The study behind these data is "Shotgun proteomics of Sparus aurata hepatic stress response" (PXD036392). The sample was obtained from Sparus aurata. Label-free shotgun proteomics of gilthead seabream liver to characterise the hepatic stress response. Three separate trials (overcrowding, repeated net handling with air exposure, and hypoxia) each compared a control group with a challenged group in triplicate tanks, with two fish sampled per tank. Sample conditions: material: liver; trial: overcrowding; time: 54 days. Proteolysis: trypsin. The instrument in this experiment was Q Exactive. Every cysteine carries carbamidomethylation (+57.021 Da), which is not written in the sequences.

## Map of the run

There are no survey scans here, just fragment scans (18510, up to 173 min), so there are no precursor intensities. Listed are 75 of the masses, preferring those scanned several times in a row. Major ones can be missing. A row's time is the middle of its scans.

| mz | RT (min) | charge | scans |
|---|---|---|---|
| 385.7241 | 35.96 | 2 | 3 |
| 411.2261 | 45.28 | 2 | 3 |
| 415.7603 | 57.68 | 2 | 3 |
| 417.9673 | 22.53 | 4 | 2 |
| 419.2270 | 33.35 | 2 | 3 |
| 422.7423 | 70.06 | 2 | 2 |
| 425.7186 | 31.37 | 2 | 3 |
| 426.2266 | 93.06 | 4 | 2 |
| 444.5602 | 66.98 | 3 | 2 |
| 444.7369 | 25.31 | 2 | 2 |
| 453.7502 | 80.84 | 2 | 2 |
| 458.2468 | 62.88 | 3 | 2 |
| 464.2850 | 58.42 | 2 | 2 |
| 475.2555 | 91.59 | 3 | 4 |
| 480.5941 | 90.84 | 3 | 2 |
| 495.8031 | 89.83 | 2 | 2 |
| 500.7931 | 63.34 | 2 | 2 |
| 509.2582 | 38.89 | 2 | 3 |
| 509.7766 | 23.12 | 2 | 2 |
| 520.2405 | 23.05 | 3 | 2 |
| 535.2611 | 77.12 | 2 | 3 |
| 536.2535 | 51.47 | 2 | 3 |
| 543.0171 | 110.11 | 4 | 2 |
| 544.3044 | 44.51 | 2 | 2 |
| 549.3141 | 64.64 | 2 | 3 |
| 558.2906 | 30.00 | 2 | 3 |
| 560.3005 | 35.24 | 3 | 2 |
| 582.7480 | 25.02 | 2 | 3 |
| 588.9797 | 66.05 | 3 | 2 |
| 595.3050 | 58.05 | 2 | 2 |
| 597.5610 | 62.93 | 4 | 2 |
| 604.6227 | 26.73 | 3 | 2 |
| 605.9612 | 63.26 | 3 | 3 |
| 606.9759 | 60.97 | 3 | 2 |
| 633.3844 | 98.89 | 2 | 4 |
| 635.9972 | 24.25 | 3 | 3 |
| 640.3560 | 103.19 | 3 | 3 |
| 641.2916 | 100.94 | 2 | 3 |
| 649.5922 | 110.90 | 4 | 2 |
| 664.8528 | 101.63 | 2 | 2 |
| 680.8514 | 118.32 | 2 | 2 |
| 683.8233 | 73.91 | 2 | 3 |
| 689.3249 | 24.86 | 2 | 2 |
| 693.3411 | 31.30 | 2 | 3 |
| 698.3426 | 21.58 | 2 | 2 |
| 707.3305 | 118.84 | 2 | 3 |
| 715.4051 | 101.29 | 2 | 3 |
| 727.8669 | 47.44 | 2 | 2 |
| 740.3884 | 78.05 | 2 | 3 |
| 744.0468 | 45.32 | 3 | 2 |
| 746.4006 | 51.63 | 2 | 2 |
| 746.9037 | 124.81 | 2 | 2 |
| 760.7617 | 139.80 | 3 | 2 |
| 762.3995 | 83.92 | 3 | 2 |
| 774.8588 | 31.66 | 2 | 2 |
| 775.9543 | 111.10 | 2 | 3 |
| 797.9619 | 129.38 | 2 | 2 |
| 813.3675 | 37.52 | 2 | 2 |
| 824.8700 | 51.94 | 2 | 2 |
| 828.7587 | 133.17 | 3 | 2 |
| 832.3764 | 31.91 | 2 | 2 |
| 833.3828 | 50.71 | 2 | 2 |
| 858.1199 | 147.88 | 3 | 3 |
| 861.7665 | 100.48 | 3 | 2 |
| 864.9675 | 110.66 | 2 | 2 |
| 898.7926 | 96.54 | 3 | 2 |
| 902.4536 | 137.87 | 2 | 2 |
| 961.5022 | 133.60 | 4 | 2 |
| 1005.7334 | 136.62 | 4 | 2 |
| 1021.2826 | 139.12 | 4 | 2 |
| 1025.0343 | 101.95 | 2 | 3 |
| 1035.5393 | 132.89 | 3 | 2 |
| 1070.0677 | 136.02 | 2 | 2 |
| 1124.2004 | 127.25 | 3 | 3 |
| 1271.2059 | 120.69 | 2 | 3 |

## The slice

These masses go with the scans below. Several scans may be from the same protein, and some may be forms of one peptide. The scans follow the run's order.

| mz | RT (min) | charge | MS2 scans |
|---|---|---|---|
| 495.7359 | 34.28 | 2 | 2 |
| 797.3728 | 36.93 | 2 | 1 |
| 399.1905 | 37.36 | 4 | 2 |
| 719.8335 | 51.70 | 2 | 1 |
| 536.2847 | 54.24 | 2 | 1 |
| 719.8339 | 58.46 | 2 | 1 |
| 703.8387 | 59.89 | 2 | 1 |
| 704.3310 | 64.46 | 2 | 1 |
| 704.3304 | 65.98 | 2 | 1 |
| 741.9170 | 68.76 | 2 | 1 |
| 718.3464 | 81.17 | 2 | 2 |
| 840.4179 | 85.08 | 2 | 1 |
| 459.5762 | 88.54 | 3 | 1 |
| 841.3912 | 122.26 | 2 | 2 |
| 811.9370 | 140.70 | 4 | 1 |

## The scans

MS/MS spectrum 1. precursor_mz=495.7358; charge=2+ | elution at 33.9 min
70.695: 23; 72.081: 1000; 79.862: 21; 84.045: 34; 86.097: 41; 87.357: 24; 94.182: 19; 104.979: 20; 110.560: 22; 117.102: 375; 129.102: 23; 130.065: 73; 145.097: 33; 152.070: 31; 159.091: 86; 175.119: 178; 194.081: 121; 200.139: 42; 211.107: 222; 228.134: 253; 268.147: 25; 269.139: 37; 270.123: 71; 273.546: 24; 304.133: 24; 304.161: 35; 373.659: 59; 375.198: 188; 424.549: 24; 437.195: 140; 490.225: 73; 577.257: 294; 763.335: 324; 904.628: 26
Peak labels:
ion	m/z
V immonium	72.08
E-H2O immonium	84.05
W immonium	159.09
y1	175.12
a2	200.14
b2-NH3	211.11
b2	228.13
y2	304.16
y6-NH3++	373.66
y3	375.20
y7-H2O++	437.20
y4	490.23
y5	577.26
y6	763.34
Potential peptides:
  VQWSDAER (99%)
Protein: a variant or close relative of Ba1 globin, like (HBE1, A0A671UR14)

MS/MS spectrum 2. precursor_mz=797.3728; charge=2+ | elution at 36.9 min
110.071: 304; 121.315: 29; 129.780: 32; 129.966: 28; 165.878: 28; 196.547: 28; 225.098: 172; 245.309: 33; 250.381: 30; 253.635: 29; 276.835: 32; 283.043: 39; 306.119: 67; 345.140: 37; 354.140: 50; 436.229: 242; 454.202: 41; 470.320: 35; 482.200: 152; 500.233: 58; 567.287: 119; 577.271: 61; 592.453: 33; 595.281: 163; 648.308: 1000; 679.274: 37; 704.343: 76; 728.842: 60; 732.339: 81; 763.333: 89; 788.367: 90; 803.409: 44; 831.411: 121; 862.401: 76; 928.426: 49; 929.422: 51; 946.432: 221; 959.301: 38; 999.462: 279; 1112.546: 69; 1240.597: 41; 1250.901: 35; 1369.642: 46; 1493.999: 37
Peak labels:
ion	m/z
H immonium	110.07
b2	225.10
int(SEQ)	345.14
b3	354.14
y3	436.23
a4	454.20
b4	482.20
y8++	500.23
a5	567.29
b5-H2O	577.27
b5	595.28
y5	648.31
a6	704.34
y12++	728.84
b6	732.34
y6	763.33
parent-H2O++	788.37
a7	803.41
b7	831.41
y7	862.40
b8-H2O	928.43
b8-H2O isotope	929.42
b8	946.43
y8	999.46
y9	1112.55
y10	1240.60
y11	1369.64
Potential peptides:
  HSEQIHVDPDNFR (99%)
Protein: Ba1 globin, like (HBE1, A0A671UR14)

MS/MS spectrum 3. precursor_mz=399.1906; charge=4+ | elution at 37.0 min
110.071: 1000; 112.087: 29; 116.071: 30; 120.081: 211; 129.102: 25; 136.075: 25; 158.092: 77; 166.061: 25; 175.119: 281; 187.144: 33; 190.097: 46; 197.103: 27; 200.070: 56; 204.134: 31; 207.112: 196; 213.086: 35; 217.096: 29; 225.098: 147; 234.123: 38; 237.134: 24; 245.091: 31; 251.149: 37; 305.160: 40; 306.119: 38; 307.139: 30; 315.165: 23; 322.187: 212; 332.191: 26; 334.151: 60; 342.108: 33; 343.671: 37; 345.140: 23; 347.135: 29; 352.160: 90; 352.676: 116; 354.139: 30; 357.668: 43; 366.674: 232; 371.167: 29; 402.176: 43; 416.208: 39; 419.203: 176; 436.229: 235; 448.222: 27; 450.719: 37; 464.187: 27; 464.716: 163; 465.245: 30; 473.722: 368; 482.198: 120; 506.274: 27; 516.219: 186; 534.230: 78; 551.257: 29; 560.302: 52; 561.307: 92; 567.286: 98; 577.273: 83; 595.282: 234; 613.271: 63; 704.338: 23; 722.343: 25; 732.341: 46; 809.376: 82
Same neutral mass as scan 2, in a different charge state and at about the same time. The peaks in common include that scan's b2, b3, b4, b5, b6 and y3.
Peak labels:
ion	m/z
H immonium	110.07
R-NH3 immonium	112.09
F immonium	120.08
y1-NH3	158.09
y1	175.12
a2	197.10
int(DP)	213.09
b2	225.10
int(HV)	237.13
int(IH)	251.15
y2-NH3	305.16
y2	322.19
int(SEQ)	345.14
int(HVD)	352.16
b3	354.14
b6-H2O++	357.67
b6++	366.67
b7++	416.21
y3-NH3	419.20
y3	436.23
b4-H2O	464.19
b8-H2O++	464.72
int(IHVD)	465.25
b8++	473.72
b4	482.20
y4-NH3	534.23
y4	551.26
a5	567.29
b5-H2O	577.27
b5	595.28
b6	732.34
Potential peptides:
  HSEQIHVDPDNFR (99%)
Protein: Ba1 globin, like (HBE1, A0A671UR14)

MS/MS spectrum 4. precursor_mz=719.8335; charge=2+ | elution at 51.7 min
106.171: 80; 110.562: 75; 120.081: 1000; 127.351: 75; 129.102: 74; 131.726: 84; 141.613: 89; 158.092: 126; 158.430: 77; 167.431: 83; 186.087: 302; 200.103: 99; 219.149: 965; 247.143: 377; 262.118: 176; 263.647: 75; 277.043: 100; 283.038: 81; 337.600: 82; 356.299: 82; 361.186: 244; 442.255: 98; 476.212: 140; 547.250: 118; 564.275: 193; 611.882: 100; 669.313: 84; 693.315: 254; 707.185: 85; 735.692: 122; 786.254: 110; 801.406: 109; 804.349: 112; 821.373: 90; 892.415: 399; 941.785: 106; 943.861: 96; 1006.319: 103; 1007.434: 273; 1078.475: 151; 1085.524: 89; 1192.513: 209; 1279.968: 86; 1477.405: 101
Peak labels:
ion	m/z
F immonium	120.08
y1-H2O	129.10
int(NA-CO)	158.09
int(NA)	186.09
int(AQ)	200.10
a2	219.15
b2	247.14
int(FN)	262.12
b3	361.19
y3-NH3	476.21
b5	547.25
y4	564.28
y5	693.32
y6-NH3	804.35
y6	821.37
y7	892.42
y8	1007.43
y9	1078.48
y10	1192.51
Potential peptides:
  VFNADAQEAW(+31.99)QK (85%)
  another sequence or form (15%)
Protein: Ba1 globin, like (HBE1, A0A671UR14)

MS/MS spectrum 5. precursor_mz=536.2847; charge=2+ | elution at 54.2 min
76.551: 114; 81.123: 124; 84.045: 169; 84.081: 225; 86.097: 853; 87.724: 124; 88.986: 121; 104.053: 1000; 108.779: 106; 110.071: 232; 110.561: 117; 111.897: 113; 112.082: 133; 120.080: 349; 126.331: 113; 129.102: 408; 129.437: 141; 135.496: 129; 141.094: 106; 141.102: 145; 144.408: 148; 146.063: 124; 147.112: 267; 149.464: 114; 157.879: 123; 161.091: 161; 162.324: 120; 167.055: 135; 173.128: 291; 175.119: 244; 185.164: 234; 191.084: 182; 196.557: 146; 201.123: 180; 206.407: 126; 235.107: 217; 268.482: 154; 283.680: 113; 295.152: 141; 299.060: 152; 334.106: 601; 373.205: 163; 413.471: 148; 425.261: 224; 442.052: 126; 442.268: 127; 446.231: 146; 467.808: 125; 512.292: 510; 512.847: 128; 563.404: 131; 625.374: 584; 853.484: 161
Peak labels:
ion	m/z
L/I immonium	86.10
M immonium	104.05
H immonium	110.07
int(LS-CO)	173.13
y1	175.12
a2	191.08
int(LS)	201.12
y2-NH3	295.15
b3	334.11
y3	425.26
y4	512.29
y5	625.37
y7	853.48
Potential peptides:
  MSDLLSIHR (99%)
Protein: Uncharacterized oxidoreductase YjmC-like (LOC115587339, A0A671UD72)

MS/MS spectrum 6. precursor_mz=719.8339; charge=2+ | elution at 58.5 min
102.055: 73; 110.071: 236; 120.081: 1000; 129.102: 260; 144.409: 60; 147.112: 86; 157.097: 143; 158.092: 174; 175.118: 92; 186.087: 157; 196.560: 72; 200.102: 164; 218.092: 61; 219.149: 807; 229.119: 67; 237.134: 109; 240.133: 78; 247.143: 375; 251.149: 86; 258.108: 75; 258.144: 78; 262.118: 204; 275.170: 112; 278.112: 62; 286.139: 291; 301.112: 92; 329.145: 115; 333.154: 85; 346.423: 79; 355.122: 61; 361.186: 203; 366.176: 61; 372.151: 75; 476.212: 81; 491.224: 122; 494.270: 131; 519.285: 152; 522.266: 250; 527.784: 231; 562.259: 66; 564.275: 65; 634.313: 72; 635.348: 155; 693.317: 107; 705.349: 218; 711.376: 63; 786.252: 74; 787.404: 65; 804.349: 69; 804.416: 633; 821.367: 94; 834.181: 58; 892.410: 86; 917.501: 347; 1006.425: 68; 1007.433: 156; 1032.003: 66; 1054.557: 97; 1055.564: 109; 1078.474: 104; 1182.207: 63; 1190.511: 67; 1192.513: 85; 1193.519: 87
Same precursor as scan 4, but 7 min later. Shared peaks include that scan's b3, y4, y5, y6, y7, y8, y9 and y10.
Peak labels:
ion	m/z
E immonium	102.06
F immonium	120.08
y1-H2O	129.10
y1	147.11
a2	219.15
b2	247.14
int(ADA)	258.11
y2-NH3	258.14
y2	275.17
int(NAD)	301.11
int(AQE)	329.15
int(FNA)	333.15
b3	361.19
int(NADA)	372.15
y3-NH3	476.21
y4	564.28
y5	693.32
y6-NH3	804.35
y6	821.37
y7	892.41
y8	1007.43
y9	1078.47
y10	1192.51
y10 isotope	1193.52
Potential peptides:
  VFNADAQEAW(+31.99)QK (90%)
Protein: Ba1 globin, like (HBE1, A0A671UR14)

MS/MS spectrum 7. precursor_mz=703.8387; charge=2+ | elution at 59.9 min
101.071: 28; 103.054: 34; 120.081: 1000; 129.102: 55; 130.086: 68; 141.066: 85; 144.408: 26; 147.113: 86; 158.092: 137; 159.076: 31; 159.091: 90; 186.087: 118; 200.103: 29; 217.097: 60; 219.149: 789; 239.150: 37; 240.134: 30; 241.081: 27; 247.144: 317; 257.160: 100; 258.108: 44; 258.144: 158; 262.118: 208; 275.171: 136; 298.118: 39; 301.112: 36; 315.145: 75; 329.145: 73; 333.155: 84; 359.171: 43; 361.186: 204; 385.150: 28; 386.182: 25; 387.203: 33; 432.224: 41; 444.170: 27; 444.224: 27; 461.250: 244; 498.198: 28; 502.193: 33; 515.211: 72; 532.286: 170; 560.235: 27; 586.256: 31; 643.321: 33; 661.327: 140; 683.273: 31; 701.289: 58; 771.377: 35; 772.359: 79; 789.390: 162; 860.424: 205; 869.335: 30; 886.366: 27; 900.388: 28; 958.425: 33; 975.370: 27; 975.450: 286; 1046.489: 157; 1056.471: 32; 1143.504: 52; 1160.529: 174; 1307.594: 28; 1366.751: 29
Relative to scan 4, the neutral mass is about 31.99 Da lighter. The peaks in common include that scan's b2 and b3. Moved by the same mass: that scan's y4 to 532.29, y5 to 661.33, y6 to 789.39, y7 to 860.42, y8 to 975.45.
Peak labels:
ion	m/z
Q immonium	101.07
F immonium	120.08
y1-H2O	129.10
y1-NH3	130.09
y1	147.11
int(NA-CO)	158.09
W immonium	159.09
int(NA)	186.09
int(AQ)	200.10
a2	219.15
b2	247.14
y2-H2O	257.16
int(QE)	258.11
y2-NH3	258.14
int(FN)	262.12
y2	275.17
int(NAD)	301.11
int(WQ)	315.15
int(AQE)	329.15
int(FNA)	333.16
b3	361.19
int(AWQ)	386.18
b4	432.22
int(DAQE)	444.17
y3-NH3	444.22
y3	461.25
y4	532.29
y5-H2O	643.32
y5	661.33
y6-H2O	771.38
y6-NH3	772.36
y6	789.39
y7	860.42
y8-NH3	958.43
y8	975.45
y9	1046.49
y10-NH3	1143.50
y10	1160.53
y11	1307.59
Potential peptides:
  VFNADAQEAWQK (99%)
Protein: Ba1 globin, like (HBE1, A0A671UR14)

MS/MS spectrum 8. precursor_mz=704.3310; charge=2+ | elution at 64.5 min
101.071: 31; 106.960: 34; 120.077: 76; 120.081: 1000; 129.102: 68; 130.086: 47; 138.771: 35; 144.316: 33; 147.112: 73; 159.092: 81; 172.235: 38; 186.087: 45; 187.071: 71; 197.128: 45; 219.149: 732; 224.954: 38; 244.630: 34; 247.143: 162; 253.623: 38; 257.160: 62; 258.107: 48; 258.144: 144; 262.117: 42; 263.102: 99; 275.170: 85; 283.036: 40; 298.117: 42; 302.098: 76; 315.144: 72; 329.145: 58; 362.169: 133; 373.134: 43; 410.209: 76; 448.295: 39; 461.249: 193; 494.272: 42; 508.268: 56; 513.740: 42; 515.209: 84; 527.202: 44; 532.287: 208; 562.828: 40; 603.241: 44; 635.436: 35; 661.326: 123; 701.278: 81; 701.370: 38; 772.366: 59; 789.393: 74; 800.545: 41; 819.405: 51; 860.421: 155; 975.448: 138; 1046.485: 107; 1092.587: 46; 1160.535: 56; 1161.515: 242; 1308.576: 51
Relative to scan 7, the neutral mass is about 0.98 Da heavier. Shared peaks include that scan's y2, y3, y4, y5, y6, y7, y8 and y9. Shifted by that mass: that scan's b3 to 362.17, y10 to 1161.52, y11 to 1308.58.
Peak labels:
ion	m/z
Q immonium	101.07
F immonium	120.08
y1-H2O	129.10
y1-NH3	130.09
y1	147.11
W immonium	159.09
int(N(+0.98)A)	187.07
a2	219.15
b2	247.14
y2-H2O	257.16
int(QE)	258.11
y2-NH3	258.14
int(FN(+0.98))	263.10
y2	275.17
int(N(+0.98)AD)	302.10
int(WQ)	315.14
int(AQE)	329.15
b3	362.17
int(N(+0.98)ADA)	373.13
y3	461.25
y4	532.29
y5	661.33
y6-NH3	772.37
y6	789.39
y7	860.42
y8	975.45
y9	1046.49
y10	1161.52
y11	1308.58
Potential peptides:
  VFN(+0.98)ADAQEAWQK (99%)
Protein: Ba1 globin, like (HBE1, A0A671UR14)

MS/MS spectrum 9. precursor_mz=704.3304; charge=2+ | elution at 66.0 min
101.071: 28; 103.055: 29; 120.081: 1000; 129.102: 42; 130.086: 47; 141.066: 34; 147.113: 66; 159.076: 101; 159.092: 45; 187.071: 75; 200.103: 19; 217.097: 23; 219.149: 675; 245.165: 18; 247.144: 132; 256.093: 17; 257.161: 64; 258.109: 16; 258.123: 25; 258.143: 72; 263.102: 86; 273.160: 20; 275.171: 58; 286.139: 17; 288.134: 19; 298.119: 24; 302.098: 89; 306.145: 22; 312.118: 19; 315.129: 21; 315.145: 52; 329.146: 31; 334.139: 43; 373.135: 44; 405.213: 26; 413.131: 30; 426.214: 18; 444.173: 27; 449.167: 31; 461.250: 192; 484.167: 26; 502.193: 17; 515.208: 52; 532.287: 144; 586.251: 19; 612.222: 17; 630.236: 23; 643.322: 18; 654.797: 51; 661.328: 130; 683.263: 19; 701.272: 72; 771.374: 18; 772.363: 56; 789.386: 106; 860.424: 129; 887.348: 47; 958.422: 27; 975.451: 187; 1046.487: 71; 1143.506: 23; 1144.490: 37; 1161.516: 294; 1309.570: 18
The same precursor as scan 8, but 2 min later. The peaks in common include that scan's y3, y4, y5, y6, y7, y8, y9 and y10.
Peak labels:
ion	m/z
Q immonium	101.07
F immonium	120.08
y1-H2O	129.10
y1-NH3	130.09
y1	147.11
int(N(+0.98)A-CO)	159.08
W immonium	159.09
int(N(+0.98)A)	187.07
int(AQ)	200.10
a2	219.15
b2	247.14
y2-H2O	257.16
int(QE)	258.11
int(AW)	258.12
y2-NH3	258.14
int(FN(+0.98))	263.10
y2	275.17
int(N(+0.98)AD)	302.10
int(DAQ)	315.13
int(WQ)	315.15
int(AQE)	329.15
int(FN(+0.98)A)	334.14
int(N(+0.98)ADA)	373.14
int(DAQE)	444.17
int(FN(+0.98)AD)	449.17
y3	461.25
y4	532.29
y5-H2O	643.32
y11++	654.80
y5	661.33
y6-H2O	771.37
y6-NH3	772.36
y6	789.39
y7	860.42
y8-NH3	958.42
y8	975.45
y9	1046.49
y10-H2O	1143.51
y10-NH3	1144.49
y10	1161.52
Potential peptides:
  VFN(+0.98)ADAQEAWQK (99%)
Protein: Ba1 globin, like (HBE1, A0A671UR14)

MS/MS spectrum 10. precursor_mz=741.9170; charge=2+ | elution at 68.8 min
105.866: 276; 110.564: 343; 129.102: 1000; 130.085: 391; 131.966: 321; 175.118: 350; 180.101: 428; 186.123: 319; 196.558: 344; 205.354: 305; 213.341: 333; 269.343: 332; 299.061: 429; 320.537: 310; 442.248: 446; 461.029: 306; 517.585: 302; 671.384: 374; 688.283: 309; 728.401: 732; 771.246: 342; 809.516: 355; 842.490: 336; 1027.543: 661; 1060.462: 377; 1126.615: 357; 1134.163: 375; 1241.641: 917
Peak labels:
ion	m/z
y1	175.12
y6	671.38
y7	728.40
y10	1027.54
y11	1126.62
y12	1241.64
Potential peptides:
  KIDVGEIGPQALSR (90%)
Protein: Ba1 globin, like (HBE1, A0A671UR14)

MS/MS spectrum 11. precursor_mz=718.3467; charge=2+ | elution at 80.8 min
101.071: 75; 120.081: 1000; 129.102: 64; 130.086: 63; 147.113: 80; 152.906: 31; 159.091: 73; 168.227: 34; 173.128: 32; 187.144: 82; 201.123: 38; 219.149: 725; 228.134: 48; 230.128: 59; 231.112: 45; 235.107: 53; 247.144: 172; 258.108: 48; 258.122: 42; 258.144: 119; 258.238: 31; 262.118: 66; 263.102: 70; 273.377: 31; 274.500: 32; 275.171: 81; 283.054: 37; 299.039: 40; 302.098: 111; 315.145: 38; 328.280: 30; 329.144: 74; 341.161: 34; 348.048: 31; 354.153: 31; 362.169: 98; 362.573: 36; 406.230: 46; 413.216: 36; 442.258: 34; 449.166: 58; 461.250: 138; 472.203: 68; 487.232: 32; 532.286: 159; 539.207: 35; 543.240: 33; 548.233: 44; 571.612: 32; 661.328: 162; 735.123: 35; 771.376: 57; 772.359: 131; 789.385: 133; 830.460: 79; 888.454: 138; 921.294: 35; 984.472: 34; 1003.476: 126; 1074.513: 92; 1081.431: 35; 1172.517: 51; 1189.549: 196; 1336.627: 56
Peak labels:
ion	m/z
Q immonium	101.07
F immonium	120.08
y1-H2O	129.10
y1-NH3	130.09
y1	147.11
W immonium	159.09
a2	219.15
int(VQ)	228.13
int(AW-CO)	230.13
int(FN(+0.98)-CO)	235.11
b2	247.14
int(QE)	258.11
int(AW)	258.12
y2-NH3	258.14
int(FN(+0.98))	263.10
y2	275.17
int(N(+0.98)AD)	302.10
int(WQ)	315.15
int(QEA)	329.14
b3	362.17
int(FN(+0.98)AD)	449.17
y3	461.25
int(DVQE)	472.20
y4	532.29
b5	548.23
y5	661.33
y6-H2O	771.38
y6-NH3	772.36
y6	789.39
y7	888.45
y8	1003.48
y9	1074.51
y10-NH3	1172.52
y10	1189.55
Potential peptides:
  VFN(+0.98)ADVQEAWQK (99%)
Protein: a variant or close relative of Ba1 globin, like (HBE1, A0A671UR14)

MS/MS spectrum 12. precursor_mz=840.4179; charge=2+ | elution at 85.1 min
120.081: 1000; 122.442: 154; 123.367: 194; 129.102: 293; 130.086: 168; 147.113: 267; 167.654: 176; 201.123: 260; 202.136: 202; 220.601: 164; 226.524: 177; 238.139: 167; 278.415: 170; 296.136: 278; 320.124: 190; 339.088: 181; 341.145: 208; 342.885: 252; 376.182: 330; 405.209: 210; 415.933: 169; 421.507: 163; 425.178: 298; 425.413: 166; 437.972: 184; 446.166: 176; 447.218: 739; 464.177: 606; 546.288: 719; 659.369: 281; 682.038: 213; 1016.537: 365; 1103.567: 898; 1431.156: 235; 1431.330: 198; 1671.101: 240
Peak labels:
ion	m/z
F immonium	120.08
y1-H2O	129.10
y1-NH3	130.09
y1	147.11
int(IS)	201.12
int(FGD)	320.12
y3	376.18
b5-H2O	446.17
y4	447.22
b5	464.18
y5	546.29
y6	659.37
y10	1016.54
y11	1103.57
Potential peptides:
  SGFGDISTNAAIVANDK (99%)
Protein: a variant or close relative of Ba1 globin, like (HBE1, A0A671UR14)

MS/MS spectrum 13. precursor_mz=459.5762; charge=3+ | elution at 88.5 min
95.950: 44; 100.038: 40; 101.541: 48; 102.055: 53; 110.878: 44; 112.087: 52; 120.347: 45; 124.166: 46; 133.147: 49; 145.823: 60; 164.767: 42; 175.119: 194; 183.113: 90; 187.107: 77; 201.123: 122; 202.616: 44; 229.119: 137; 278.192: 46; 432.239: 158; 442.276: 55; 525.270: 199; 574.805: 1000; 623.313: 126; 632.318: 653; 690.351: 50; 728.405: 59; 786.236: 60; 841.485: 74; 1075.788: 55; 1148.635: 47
Peak labels:
ion	m/z
R-NH3 immonium	112.09
y1	175.12
a2	201.12
b2	229.12
y10++	525.27
y11++	574.81
y12-H2O++	623.31
y12++	632.32
y7	728.41
y8	841.49
Potential peptides:
  IDVGEIGPQALSR + a sodium ion in place of a proton (+21.982 Da) (site open) (90%)
Protein: Ba1 globin, like (HBE1, A0A671UR14)

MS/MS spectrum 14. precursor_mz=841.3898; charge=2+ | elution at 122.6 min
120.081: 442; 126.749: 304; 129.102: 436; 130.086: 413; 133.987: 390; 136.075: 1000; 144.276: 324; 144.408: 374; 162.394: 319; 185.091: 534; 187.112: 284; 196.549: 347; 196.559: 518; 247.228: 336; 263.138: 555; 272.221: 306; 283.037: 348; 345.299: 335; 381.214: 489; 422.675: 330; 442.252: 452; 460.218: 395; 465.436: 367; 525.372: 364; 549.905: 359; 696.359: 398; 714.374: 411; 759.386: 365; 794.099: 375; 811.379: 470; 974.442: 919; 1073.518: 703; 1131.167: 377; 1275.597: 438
Peak labels:
ion	m/z
F immonium	120.08
y1-H2O	129.10
y1-NH3	130.09
Y immonium	136.08
b2-H2O	185.09
int(VY)	263.14
y3	381.21
b5-H2O	460.22
y6	696.36
y7	811.38
y8	974.44
y9	1073.52
y11	1275.60
Potential peptides:
  TTGFAMVYDSLDYAK (90%)
Protein: 40S ribosomal protein S24 (RPS24, A0A671XWY2)

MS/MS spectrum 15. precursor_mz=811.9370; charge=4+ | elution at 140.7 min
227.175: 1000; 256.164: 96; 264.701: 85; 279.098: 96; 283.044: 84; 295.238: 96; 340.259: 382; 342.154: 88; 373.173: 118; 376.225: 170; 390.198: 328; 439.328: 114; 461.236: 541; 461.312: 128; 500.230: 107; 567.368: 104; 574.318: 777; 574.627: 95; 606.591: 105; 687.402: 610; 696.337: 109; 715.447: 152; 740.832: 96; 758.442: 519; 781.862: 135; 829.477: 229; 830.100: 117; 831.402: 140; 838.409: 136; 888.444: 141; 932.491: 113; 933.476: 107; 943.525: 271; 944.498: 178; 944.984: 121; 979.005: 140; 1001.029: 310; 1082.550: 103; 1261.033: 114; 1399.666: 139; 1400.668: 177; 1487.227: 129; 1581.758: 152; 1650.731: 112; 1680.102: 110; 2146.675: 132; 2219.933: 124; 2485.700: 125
Peak labels:
ion	m/z
b2	227.18
int(AAI)	256.16
b3	340.26
y3-NH3	373.17
int(IVY)	376.23
y3	390.20
b4	439.33
y4	461.24
y5	574.32
y6	687.40
y7	758.44
y8	829.48
y9	943.53
y19-H2O++	979.01
b17++	1001.03
Potential peptides:
  LLIVYPWTQRHFAGFGNISTNAAIIANEK (90%)
Protein: Ba1 globin, like (HBE1, A0A671UR14)

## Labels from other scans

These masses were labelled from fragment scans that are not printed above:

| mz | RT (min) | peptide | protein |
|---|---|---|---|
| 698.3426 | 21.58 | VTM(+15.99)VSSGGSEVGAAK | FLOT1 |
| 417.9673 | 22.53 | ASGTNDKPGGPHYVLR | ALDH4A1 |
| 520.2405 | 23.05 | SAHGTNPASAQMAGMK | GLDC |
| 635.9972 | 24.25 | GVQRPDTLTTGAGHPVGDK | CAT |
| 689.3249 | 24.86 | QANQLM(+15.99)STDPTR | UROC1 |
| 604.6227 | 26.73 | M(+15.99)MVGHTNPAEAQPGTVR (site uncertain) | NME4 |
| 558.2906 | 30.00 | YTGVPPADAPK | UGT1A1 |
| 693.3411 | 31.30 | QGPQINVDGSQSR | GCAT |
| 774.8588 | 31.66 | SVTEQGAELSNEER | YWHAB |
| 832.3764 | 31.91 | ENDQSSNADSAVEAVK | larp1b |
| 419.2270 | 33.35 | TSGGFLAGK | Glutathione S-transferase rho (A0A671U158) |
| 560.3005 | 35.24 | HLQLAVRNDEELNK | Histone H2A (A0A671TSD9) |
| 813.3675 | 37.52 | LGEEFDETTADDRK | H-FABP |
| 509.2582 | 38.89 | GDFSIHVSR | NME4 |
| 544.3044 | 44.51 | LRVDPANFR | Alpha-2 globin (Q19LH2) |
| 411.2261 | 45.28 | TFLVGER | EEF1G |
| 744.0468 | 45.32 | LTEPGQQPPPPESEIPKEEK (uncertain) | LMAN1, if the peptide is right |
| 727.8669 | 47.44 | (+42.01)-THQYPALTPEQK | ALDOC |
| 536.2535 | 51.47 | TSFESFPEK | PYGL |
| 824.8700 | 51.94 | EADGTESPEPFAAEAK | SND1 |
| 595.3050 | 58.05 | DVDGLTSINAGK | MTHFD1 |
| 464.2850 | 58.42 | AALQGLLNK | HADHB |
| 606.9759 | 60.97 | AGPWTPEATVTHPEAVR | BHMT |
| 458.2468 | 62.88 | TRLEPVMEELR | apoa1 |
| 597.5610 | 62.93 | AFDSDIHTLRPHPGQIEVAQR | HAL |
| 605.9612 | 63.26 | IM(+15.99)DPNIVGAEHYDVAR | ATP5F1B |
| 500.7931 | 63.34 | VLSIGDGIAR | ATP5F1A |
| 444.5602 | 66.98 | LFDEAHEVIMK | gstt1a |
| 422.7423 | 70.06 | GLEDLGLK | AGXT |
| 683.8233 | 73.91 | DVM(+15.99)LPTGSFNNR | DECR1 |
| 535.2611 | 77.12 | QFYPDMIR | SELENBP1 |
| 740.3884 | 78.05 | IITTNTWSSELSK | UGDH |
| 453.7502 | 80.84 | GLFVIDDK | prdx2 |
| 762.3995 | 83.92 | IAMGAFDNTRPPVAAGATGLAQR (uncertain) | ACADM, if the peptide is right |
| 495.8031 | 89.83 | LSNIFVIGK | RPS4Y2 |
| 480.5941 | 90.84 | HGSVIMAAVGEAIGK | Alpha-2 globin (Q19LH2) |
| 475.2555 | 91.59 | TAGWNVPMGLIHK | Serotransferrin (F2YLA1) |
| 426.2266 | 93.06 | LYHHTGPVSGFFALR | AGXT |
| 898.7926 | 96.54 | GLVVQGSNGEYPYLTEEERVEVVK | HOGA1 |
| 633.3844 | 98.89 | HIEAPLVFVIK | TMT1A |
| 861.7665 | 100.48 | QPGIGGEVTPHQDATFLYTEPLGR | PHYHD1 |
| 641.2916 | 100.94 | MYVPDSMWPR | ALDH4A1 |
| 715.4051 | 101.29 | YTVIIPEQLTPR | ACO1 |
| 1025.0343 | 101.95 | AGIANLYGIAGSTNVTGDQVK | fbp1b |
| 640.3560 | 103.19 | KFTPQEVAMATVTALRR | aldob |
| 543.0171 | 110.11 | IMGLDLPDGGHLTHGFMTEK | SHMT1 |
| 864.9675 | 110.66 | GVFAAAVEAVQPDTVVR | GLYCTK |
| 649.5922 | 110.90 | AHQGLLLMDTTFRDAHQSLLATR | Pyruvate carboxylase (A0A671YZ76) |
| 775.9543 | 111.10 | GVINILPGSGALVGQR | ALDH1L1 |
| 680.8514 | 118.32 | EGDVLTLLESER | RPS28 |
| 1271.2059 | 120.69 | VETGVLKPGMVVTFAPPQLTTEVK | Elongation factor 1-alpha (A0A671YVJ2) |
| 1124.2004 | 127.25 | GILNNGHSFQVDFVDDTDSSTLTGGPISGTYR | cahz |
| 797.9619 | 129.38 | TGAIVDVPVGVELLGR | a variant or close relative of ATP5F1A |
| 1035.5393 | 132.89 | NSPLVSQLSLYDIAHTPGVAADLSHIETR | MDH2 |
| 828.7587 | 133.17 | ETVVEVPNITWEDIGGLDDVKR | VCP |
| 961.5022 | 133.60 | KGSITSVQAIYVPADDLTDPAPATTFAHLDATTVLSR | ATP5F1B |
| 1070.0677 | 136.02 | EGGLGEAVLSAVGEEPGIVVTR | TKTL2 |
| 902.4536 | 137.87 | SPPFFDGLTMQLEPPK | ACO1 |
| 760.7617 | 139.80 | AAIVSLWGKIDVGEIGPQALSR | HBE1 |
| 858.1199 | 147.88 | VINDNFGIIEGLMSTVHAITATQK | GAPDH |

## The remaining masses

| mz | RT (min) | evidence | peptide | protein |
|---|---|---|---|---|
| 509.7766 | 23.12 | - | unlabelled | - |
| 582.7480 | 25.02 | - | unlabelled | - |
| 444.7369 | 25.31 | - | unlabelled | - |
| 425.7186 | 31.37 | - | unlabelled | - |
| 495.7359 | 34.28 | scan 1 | VQWSDAER | a variant or close relative of HBE1 |
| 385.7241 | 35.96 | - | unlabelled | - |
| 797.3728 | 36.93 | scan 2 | HSEQIHVDPDNFR | HBE1 |
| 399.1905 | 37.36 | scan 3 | HSEQIHVDPDNFR | HBE1 |
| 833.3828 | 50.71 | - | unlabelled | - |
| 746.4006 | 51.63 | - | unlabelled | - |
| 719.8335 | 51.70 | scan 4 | VFNADAQEAW(+31.99)QK | HBE1 |
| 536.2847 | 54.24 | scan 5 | MSDLLSIHR | Uncharacterized oxidoreductase YjmC-like (A0A671UD72) |
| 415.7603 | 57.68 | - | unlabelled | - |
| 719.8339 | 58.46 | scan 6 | VFNADAQEAW(+31.99)QK | HBE1 |
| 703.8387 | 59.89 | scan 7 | VFNADAQEAWQK | HBE1 |
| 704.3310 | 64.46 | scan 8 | VFN(+0.98)ADAQEAWQK | HBE1 |
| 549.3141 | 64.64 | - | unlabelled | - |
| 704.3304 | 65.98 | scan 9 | VFN(+0.98)ADAQEAWQK | HBE1 |
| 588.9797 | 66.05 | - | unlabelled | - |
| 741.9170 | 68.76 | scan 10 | KIDVGEIGPQALSR | HBE1 |
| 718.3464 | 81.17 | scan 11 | VFN(+0.98)ADVQEAWQK | a variant or close relative of HBE1 |
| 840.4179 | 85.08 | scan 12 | SGFGDISTNAAIVANDK | a variant or close relative of HBE1 |
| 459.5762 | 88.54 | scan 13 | IDVGEIGPQALSR with a sodium ion in place of a proton (+21.982 Da); the site is not settled | HBE1 |
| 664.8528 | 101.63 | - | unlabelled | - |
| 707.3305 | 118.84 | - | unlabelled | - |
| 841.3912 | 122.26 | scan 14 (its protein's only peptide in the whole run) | TTGFAMVYDSLDYAK | RPS24 (rests on one peptide) |
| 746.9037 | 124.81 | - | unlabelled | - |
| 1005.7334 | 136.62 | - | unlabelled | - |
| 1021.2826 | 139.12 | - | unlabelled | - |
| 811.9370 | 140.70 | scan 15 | LLIVYPWTQRHFAGFGNISTNAAIIANEK | HBE1 |

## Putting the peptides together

- Scans 1, 2, 3, 4, 6, 7, 8, 9, 10, 11, 12, 13 and 15: 8 peptides of Ba1 globin, like (HBE1, A0A671UR14) or of its close relatives.